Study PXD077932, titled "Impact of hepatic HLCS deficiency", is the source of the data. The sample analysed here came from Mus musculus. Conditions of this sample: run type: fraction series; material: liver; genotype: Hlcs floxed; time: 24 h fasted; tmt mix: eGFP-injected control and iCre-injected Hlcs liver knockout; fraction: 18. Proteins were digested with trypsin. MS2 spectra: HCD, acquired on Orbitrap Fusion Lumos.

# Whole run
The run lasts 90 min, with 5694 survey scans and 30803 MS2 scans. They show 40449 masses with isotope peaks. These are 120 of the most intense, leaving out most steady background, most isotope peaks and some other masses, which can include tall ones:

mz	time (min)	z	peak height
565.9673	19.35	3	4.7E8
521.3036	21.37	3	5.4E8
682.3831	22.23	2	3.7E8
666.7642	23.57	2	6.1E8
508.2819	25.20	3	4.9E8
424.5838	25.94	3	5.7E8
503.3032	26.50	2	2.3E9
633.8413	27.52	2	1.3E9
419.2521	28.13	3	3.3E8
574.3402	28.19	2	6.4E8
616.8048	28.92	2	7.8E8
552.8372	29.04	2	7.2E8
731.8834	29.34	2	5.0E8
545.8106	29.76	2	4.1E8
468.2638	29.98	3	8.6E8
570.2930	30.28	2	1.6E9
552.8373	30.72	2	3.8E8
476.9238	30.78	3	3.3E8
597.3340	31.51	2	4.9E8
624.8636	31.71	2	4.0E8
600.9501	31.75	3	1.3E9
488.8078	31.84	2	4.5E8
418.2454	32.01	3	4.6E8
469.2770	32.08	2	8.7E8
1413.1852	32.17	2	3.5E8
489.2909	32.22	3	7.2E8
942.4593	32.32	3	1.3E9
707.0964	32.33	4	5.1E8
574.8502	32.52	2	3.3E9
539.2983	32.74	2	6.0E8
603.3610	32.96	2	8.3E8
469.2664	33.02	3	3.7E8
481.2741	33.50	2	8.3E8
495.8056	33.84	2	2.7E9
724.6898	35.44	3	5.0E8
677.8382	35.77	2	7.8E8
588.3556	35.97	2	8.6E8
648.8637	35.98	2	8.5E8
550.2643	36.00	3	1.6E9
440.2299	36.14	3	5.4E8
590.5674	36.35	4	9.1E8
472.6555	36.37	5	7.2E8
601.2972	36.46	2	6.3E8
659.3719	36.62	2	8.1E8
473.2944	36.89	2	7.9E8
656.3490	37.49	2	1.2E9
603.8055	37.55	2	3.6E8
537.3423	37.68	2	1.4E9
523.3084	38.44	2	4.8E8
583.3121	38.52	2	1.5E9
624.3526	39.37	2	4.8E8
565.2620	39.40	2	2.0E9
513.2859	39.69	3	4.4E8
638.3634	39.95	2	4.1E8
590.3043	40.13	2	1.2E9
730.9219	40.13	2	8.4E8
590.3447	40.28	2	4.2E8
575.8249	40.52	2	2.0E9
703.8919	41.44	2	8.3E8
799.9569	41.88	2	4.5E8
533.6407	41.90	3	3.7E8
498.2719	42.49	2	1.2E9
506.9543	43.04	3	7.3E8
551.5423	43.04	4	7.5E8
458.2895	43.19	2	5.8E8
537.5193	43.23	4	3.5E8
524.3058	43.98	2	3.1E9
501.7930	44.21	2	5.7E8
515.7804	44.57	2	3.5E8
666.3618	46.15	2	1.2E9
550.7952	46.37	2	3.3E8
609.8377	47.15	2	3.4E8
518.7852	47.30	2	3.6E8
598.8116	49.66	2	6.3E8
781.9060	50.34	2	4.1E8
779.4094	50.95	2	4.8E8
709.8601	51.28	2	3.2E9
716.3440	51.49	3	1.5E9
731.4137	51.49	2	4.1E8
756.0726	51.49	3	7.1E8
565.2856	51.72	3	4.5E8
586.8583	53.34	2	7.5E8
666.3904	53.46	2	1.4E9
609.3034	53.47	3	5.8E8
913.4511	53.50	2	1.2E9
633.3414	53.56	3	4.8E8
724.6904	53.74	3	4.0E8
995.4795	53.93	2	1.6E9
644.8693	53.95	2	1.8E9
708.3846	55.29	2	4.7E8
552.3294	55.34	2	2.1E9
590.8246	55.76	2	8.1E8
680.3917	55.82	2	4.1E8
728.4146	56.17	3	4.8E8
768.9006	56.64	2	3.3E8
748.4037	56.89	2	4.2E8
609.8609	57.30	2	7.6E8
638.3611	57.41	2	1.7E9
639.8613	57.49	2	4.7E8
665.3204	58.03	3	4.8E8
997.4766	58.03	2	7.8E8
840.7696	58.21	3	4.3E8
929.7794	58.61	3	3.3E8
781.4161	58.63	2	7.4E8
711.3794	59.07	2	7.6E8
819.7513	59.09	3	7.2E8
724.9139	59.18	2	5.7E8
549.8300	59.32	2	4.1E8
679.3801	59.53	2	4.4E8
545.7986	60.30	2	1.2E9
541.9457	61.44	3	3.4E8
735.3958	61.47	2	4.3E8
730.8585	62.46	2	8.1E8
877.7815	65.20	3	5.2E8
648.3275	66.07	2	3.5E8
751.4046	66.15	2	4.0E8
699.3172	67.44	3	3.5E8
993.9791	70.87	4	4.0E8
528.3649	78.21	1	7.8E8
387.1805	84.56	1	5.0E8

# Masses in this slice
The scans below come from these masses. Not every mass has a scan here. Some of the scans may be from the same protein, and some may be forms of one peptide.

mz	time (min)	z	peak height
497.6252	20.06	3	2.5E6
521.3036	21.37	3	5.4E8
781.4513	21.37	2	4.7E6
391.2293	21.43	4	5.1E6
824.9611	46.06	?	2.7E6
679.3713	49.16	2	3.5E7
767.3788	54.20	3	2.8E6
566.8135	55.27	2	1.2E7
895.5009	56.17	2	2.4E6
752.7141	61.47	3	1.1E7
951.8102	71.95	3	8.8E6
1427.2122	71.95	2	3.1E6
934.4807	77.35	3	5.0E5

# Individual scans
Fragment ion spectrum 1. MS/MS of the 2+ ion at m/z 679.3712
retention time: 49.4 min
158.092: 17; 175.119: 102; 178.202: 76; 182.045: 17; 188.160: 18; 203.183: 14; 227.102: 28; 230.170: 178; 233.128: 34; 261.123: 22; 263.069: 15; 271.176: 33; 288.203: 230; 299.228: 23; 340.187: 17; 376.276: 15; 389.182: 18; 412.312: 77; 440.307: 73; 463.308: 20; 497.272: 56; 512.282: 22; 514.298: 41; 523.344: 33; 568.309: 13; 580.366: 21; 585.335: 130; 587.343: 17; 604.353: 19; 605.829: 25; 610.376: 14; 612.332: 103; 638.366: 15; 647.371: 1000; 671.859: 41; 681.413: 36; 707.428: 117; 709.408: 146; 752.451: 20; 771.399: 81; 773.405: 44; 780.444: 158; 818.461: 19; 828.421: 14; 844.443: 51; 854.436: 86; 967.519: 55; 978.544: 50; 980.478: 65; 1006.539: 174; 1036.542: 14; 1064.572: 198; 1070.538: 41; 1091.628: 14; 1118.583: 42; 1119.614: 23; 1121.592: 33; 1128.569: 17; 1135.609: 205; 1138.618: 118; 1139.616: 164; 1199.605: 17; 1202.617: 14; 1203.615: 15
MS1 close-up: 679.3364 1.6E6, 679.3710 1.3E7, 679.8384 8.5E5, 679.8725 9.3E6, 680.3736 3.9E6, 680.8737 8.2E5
Fragment matches: 158.092 is y1-NH3; 175.119 is y1; 230.170 is intact tag; 271.176 is y2-NH3; 288.203 is y2; 299.228 is a1; 340.187 is internal-PEL; 412.312 is a2; 440.307 is b2; 497.272 is y4-NH3; 514.298 is y4; 523.344 is b3-CH4SO; 568.309 is y5-NH3; 580.366 is b4-CH4SO; 585.335 is y5; 587.343 is b3; 647.371 is prec-CH4SO^2+; 709.408 is b5-CH4SO; 771.399 is y7; 773.405 is b5; 780.444 is b6-CH4SO; 844.443 is b6; 854.436 is y8-CH4SO; 967.519 is y9-CH4SO; 1006.539 is b8-CH4SO; 1070.538 is b8
Candidate peptides:
1. (+229.16)-PLM(+15.99)GEAPELR	almost certain
Source protein: Sarcosine dehydrogenase, mitochondrial (Sardh, Q99LB7)

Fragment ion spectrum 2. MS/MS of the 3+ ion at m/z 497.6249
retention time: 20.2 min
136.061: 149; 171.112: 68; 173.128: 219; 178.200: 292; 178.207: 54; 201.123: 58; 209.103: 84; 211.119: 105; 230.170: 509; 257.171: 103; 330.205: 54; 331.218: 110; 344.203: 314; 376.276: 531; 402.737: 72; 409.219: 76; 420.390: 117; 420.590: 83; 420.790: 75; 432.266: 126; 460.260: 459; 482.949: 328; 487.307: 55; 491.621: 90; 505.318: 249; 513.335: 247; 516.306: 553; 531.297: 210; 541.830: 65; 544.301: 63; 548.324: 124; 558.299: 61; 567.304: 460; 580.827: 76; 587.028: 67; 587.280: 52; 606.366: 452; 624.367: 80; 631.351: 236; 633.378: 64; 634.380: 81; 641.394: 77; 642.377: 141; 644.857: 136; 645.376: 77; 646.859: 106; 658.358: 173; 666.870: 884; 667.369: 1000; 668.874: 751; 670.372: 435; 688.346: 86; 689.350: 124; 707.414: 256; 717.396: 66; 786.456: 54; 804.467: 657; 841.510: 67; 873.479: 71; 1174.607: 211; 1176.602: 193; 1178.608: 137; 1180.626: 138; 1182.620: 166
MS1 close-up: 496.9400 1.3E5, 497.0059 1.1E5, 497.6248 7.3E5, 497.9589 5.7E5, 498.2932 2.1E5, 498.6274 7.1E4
Fragment matches: 230.170 is intact tag; 331.218 is b1; 344.203 is b4^2+; 376.276 is y1; 402.737 is y5^2+; 432.266 is a2; 460.260 is b2; 487.307 is y2-H2O; 491.621 is prec-H2O^3+; 505.318 is y2; 516.306 is y7^2+; 531.297 is b3; 558.299 is b8^2+; 580.827 is y8^2+; 606.366 is y3; 670.372 is b4-NH3; 707.414 is y4; 786.456 is y5-H2O; 804.467 is y5
Candidate peptides:
1. (+229.16)-TEARPTTEK(+229.16)	almost certain
Source protein: Sarcosine dehydrogenase, mitochondrial (Sardh, Q99LB7)

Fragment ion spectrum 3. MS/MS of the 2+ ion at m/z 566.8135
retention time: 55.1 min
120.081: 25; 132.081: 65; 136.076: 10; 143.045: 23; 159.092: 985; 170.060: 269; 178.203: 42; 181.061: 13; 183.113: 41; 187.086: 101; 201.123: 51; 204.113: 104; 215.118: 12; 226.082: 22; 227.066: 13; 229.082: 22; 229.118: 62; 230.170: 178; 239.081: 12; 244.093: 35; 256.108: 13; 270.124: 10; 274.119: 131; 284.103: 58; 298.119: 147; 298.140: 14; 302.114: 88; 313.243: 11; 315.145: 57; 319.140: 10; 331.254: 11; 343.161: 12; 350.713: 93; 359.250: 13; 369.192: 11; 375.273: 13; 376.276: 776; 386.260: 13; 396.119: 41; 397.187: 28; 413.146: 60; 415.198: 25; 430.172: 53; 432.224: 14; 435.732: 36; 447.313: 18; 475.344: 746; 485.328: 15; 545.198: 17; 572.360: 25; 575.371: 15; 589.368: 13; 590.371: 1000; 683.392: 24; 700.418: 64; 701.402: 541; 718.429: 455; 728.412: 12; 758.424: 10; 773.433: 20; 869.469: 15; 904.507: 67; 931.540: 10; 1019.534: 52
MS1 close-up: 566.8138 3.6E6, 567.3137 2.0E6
Fragment matches: 159.092 is imm. W; 201.123 is a2; 229.118 is b2; 230.170 is intact tag; 244.093 is internal-QD; 274.119 is internal-DW-CO; 302.114 is internal-DW; 315.145 is internal-WQ; 343.161 is internal-QDV; 350.713 is y4-H2O^2+; 359.250 is y1-NH3; 376.276 is y1; 397.187 is b3-H2O; 415.198 is b3; 430.172 is internal-DWQ; 475.344 is y2; 545.198 is internal-DWQD; 572.360 is y3-H2O; 590.371 is y3; 700.418 is y4-H2O; 701.402 is y4-NH3; 718.429 is y4; 904.507 is y5; 1019.534 is y6
Candidate peptides:
1. LDWQDVK(+229.16)	almost certain
Source protein: Small ribosomal subunit protein uS5m (Mrps5, Q99N87)

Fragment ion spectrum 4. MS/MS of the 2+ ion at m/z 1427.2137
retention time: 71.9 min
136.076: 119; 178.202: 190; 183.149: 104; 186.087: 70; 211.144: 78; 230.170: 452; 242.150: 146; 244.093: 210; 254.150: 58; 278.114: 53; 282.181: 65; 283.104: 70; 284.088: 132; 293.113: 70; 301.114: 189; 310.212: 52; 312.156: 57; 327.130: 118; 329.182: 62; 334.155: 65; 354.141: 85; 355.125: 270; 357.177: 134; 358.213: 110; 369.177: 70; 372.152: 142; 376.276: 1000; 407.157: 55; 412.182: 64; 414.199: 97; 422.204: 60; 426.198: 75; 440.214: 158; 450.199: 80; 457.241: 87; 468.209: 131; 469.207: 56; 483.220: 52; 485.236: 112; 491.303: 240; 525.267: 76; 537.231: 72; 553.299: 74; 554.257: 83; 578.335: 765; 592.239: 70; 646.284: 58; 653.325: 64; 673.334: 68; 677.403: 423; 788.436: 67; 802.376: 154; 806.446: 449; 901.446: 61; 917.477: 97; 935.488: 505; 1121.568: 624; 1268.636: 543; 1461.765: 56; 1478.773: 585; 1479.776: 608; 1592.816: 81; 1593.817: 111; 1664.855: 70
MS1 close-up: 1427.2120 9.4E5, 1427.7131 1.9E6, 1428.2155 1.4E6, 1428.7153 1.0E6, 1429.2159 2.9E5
Fragment matches: 136.076 is imm. Y; 183.149 is internal-PI-CO; 186.087 is internal-QG; 211.144 is internal-PI; 230.170 is intact tag; 242.150 is b2; 244.093 is internal-GDA; 278.114 is internal-GGY; 293.113 is internal-YE; 301.114 is internal-QGD; 334.155 is internal-FW; 357.177 is internal-GDAL; 358.213 is internal-PIF; 372.152 is internal-QGDA; 376.276 is y1; 407.157 is internal-GGYE; 412.182 is internal-EANP; 414.199 is b4; 457.241 is a5; 468.209 is b5-NH3; 485.236 is b5; 491.303 is y2; 578.335 is y3; 592.239 is internal-FWEE; 673.334 is internal-PIFWE; 677.403 is y4; 788.436 is y5-H2O; 802.376 is internal-PIFWEE; 806.446 is y5; 917.477 is y6-H2O; 935.488 is y6; 1121.568 is y7; 1268.636 is y8; 1478.773 is y10; 1479.776 is y10 M+1; 1592.816 is y11; 1593.817 is y11 M+1
Candidate peptides:
1. LQGDALSVGGYEANPIFWEEVSDK(+229.16)	almost certain
Source protein: Sarcosine dehydrogenase, mitochondrial (Sardh, Q99LB7)

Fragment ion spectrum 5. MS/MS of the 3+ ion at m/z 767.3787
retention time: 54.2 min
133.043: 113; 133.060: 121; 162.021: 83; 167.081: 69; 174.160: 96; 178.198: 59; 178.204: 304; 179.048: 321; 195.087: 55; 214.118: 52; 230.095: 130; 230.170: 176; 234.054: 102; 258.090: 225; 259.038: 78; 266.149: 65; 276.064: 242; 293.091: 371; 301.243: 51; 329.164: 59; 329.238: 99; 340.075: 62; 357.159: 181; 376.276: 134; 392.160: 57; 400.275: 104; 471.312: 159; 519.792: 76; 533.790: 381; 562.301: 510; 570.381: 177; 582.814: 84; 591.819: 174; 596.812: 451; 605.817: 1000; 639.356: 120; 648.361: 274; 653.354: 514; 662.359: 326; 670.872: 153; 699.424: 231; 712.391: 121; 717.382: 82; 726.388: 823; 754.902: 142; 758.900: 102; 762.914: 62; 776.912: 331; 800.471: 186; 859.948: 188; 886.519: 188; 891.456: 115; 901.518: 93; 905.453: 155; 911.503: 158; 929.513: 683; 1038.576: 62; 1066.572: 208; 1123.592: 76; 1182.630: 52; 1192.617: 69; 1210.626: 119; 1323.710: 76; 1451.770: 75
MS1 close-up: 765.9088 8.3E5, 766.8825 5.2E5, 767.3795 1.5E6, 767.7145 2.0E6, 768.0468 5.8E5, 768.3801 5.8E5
Fragment matches: 133.043 is imm. C(cam); 179.048 is y1; 195.087 is internal-HG; 214.118 is internal-VN; 230.095 is internal-PC(+57.02)-CO; 230.170 is intact tag; 258.090 is internal-PC(+57.02); 276.064 is y2-NH3; 293.091 is y2; 301.243 is a1; 329.238 is b1; 357.159 is internal-PC(+57.02)V; 392.160 is y3; 400.275 is b2; 471.312 is b3; 533.790 is b8^2+; 562.301 is b9^2+; 570.381 is b4; 596.812 is b10-H2O^2+; 605.817 is b10^2+; 653.354 is b11-H2O^2+; 662.359 is b11^2+; 699.424 is b5; 717.382 is b12-H2O^2+; 726.388 is b12^2+; 776.912 is b13^2+; 800.471 is b6; 901.518 is a7; 905.453 is b15^2+; 911.503 is b7-H2O; 929.513 is b7; 1038.576 is a8; 1066.572 is b8; 1123.592 is b9; 1182.630 is a10; 1192.617 is b10-H2O; 1210.626 is b10; 1323.710 is b11; 1451.770 is b12
Candidate peptides:
1. (+229.16)-VAAVETEHGSIQTPC(+57.02)VVNC(+57.02)	almost certain
Source protein: Sarcosine dehydrogenase, mitochondrial (Sardh, Q99LB7)

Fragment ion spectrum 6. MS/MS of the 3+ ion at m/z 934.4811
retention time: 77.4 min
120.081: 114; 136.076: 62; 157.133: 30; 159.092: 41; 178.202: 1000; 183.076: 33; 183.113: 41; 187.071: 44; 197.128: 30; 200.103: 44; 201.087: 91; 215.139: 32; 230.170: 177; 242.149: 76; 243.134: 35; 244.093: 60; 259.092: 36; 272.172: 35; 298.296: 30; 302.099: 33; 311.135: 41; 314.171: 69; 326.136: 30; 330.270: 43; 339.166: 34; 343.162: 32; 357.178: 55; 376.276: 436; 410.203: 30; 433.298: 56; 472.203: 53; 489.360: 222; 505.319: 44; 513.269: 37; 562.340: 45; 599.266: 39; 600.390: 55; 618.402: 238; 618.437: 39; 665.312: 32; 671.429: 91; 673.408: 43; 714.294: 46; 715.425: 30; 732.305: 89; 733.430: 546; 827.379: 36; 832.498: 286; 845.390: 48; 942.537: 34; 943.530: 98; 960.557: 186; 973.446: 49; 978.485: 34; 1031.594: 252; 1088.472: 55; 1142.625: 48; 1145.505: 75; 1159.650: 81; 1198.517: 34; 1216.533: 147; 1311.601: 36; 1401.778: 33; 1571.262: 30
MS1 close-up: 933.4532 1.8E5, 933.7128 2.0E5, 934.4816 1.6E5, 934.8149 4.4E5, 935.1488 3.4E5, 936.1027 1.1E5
Fragment matches: 183.076 is internal-AE-H2O; 187.071 is internal-GE; 200.103 is internal-QA; 201.087 is internal-AE; 215.139 is internal-EL-CO; 230.170 is intact tag; 242.149 is internal-LQ; 243.134 is internal-EL; 244.093 is internal-QD; 302.099 is internal-DGE; 314.171 is internal-IAE; 343.162 is internal-QVD; 357.178 is internal-DLQ; 376.276 is y1; 472.203 is internal-DLQD; 489.360 is y2; 599.266 is b6-H2O; 600.390 is y3-H2O; 618.402 is y3; 714.294 is b7-H2O; 715.425 is y4-H2O; 732.305 is b7; 733.430 is y4; 827.379 is b8-H2O; 832.498 is y5; 845.390 is b8; 942.537 is y6-H2O; 943.530 is y6-NH3; 960.557 is y6; 973.446 is b9; 1031.594 is y7; 1088.472 is b10; 1142.625 is y8-NH3; 1159.650 is y8; 1198.517 is b11-H2O; 1216.533 is b11; 1311.601 is b12-H2O; 1401.778 is y10
Candidate peptides:
1. LDGETTDLQDQIAELQAQVDELK(+229.16)	almost certain
Source protein: Myosin-10 (Myh10, Q61879)

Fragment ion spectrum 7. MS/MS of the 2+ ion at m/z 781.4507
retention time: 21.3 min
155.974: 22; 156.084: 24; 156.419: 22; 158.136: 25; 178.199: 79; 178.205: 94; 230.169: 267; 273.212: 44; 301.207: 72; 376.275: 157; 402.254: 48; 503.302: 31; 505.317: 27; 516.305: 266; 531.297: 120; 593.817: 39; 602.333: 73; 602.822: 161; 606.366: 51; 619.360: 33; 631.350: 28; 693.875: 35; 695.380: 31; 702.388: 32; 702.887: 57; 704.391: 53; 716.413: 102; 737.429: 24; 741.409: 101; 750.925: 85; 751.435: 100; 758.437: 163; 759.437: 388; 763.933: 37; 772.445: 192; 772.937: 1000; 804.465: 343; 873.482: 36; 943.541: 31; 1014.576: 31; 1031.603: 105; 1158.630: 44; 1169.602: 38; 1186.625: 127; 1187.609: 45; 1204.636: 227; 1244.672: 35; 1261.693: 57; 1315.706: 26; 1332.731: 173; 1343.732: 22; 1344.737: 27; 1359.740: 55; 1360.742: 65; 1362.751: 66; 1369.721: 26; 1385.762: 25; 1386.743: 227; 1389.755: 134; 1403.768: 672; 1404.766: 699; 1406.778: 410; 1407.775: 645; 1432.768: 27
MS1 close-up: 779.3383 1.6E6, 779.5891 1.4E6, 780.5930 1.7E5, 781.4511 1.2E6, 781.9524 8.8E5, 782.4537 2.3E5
Relative to scan 2, the neutral mass is about 71.03 Da heavier. Recurring here: scan 2's y1, y2, y3, y5 and y7^2+. Moved by the same mass, divided by the ion's charge: scan 2's b1 to 402.254 (b2 here), b2 to 531.297 (b3 here), b3 to 602.333 (b4 here), b8^2+ to 593.817 (b9^2+ here).
Fragment matches: 230.169 is intact tag; 273.212 is a1; 301.207 is b1; 376.275 is y1; 402.254 is b2; 503.302 is a3; 505.317 is y2; 516.305 is y7^2+; 531.297 is b3; 593.817 is b9^2+; 602.333 is b4; 606.366 is y3; 631.350 is y9^2+; 741.409 is b5-NH3; 758.437 is b5; 772.445 is prec-H2O^2+; 772.937 is prec-NH3^2+; 804.465 is y5; 943.541 is y6-NH3; 1014.576 is y7-NH3; 1031.603 is y7; 1158.630 is a9; 1169.602 is b9-NH3; 1186.625 is b9; 1244.672 is y9-NH3; 1261.693 is y9
Candidate peptides:
1. (+229.16)-ATEARPTTEK(+229.16)	almost certain
Source protein: Sarcosine dehydrogenase, mitochondrial (Sardh, Q99LB7)

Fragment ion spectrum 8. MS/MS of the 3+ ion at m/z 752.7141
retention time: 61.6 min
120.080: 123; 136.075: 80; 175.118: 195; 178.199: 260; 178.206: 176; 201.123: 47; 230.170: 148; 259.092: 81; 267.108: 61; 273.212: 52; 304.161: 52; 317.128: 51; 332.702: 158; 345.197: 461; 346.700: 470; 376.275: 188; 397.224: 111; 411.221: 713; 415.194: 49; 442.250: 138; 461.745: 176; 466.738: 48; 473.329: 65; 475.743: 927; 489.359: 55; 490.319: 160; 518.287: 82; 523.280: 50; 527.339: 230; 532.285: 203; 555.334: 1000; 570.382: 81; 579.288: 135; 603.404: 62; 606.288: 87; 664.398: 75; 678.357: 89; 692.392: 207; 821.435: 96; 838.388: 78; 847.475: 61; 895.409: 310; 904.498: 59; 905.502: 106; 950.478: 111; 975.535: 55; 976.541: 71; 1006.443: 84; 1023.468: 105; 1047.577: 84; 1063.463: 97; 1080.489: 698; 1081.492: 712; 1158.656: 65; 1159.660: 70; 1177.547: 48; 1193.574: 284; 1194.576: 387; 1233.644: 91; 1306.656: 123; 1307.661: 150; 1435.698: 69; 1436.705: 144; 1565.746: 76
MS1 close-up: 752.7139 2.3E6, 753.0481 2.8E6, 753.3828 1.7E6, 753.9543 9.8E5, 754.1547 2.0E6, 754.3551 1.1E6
Fragment matches: 120.080 is imm. F; 175.118 is y1; 230.170 is intact tag; 259.092 is internal-EE; 267.108 is internal-HE; 304.161 is y2; 317.128 is internal-GC(+57.02)V; 345.197 is b1; 346.700 is b4^2+; 411.221 is b5^2+; 415.194 is y3-NH3; 442.250 is b2; 466.738 is b6-H2O^2+; 475.743 is b6^2+; 523.280 is b7-H2O^2+; 527.339 is a3; 532.285 is b7^2+; 555.334 is b3; 579.288 is y4; 606.288 is internal-PLHEE; 664.398 is a4; 678.357 is y5; 692.392 is b4; 821.435 is b5; 838.388 is y6; 895.409 is y7; 950.478 is b6; 1006.443 is y8-NH3; 1023.468 is y8; 1063.463 is y9-NH3; 1080.489 is y9; 1081.492 is y9 M+1; 1193.574 is y10; 1194.576 is y10 M+1; 1306.656 is y11; 1307.661 is y11 M+1; 1435.698 is y12
Candidate peptides:
1. (+229.16)-DPLHEELLGQGC(+57.02)VFQER	almost certain
Source protein: Sarcosine dehydrogenase, mitochondrial (Sardh, Q99LB7)

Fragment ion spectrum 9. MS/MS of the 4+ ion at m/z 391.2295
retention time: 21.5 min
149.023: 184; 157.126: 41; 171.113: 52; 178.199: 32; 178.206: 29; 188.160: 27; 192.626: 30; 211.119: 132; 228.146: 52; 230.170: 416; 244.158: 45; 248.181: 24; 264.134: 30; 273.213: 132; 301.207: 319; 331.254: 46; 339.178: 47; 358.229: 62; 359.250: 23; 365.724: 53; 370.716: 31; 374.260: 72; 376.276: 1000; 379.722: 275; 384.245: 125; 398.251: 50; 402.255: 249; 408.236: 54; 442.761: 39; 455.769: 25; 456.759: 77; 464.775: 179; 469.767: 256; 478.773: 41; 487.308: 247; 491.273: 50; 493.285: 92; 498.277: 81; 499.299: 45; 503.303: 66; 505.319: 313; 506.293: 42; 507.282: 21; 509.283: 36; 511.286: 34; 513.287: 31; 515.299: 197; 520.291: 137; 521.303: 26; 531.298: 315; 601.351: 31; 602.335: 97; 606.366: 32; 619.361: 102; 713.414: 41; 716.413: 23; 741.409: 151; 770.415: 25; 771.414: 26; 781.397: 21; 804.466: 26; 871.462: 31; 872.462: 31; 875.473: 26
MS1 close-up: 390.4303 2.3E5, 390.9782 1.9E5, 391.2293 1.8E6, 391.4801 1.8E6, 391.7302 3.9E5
Same neutral mass as scan 7, in a different charge state and at about the same time. Recurring here: scan 7's b1, b2, b3, b4, y1, y2, y3 and y5.
Fragment matches: 228.146 is internal-AR; 230.170 is intact tag; 244.158 is y2-H2O^2+; 273.213 is a1; 301.207 is b1; 359.250 is y1-NH3; 370.716 is b5-H2O^2+; 374.260 is a2; 376.276 is y1; 379.722 is b5^2+; 384.245 is b2-H2O; 402.255 is b2; 469.767 is b7-H2O^2+; 478.773 is b7^2+; 487.308 is y2-H2O; 503.303 is a3; 505.319 is y2; 513.287 is b3-H2O; 520.291 is b8-H2O^2+; 521.303 is prec^3+; 531.298 is b3; 602.335 is b4; 606.366 is y3; 741.409 is b5-NH3; 804.466 is y5
Candidate peptides:
1. (+229.16)-ATEARPTTEK(+229.16)	almost certain
Source protein: Sarcosine dehydrogenase, mitochondrial (Sardh, Q99LB7)

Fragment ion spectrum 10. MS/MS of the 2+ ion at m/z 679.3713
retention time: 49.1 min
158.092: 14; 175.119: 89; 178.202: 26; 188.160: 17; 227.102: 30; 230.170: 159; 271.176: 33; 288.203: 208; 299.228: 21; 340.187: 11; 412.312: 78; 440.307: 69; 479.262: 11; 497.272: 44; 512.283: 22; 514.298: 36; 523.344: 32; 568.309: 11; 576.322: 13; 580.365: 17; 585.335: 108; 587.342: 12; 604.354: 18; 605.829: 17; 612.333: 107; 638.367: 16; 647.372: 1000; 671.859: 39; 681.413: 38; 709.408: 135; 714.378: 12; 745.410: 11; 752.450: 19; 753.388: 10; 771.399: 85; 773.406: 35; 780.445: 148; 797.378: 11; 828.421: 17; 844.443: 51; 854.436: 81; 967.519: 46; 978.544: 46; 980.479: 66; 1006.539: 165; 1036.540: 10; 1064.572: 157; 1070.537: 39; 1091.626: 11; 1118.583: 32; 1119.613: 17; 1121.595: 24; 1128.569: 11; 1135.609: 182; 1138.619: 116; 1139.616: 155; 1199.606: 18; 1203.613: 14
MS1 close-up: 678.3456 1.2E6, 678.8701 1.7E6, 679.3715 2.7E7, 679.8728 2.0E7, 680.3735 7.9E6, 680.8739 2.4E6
Same precursor as scan 1 and at about the same time. The peaks in common include that scan's b5, b6, b8, y1, y2, y4, y5 and y7.
Fragment matches: 158.092 is y1-NH3; 175.119 is y1; 230.170 is intact tag; 271.176 is y2-NH3; 288.203 is y2; 299.228 is a1; 340.187 is internal-PEL; 412.312 is a2; 440.307 is b2; 497.272 is y4-NH3; 514.298 is y4; 523.344 is b3-CH4SO; 568.309 is y5-NH3; 580.365 is b4-CH4SO; 585.335 is y5; 587.342 is b3; 647.372 is prec-CH4SO^2+; 709.408 is b5-CH4SO; 714.378 is y6; 745.410 is a5; 753.388 is y7-H2O; 771.399 is y7; 773.406 is b5; 780.445 is b6-CH4SO; 844.443 is b6; 854.436 is y8-CH4SO; 967.519 is y9-CH4SO; 1006.539 is b8-CH4SO; 1070.537 is b8
Candidate peptides:
1. (+229.16)-PLM(+15.99)GEAPELR	almost certain
Source protein: Sarcosine dehydrogenase, mitochondrial (Sardh, Q99LB7)

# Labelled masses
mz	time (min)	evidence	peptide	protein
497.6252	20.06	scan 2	(+229.16)-TEARPTTEK(+229.16)	Sardh
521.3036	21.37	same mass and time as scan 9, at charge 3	(+229.16)-ATEARPTTEK(+229.16)	Sardh
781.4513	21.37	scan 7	(+229.16)-ATEARPTTEK(+229.16)	Sardh
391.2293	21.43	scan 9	(+229.16)-ATEARPTTEK(+229.16)	Sardh
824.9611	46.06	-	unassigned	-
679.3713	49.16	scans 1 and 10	(+229.16)-PLM(+15.99)GEAPELR	Sardh
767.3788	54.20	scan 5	(+229.16)-VAAVETEHGSIQTPC(+57.02)VVNC(+57.02)	Sardh
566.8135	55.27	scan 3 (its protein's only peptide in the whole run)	LDWQDVK(+229.16)	Mrps5 (rests on one peptide)
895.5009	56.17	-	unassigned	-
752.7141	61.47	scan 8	(+229.16)-DPLHEELLGQGC(+57.02)VFQER	Sardh
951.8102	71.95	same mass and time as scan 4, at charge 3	LQGDALSVGGYEANPIFWEEVSDK(+229.16)	Sardh
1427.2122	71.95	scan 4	LQGDALSVGGYEANPIFWEEVSDK(+229.16)	Sardh
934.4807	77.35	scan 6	LDGETTDLQDQIAELQAQVDELK(+229.16)	Myh10

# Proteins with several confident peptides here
- Scans 1, 2, 4, 5, 7, 8, 9 and 10: 6 peptides of Sarcosine dehydrogenase, mitochondrial (Sardh, Q99LB7). These scans cover residues 29-38, 253-271, 322-345, 393-402 and 487-503 of its 919 residues.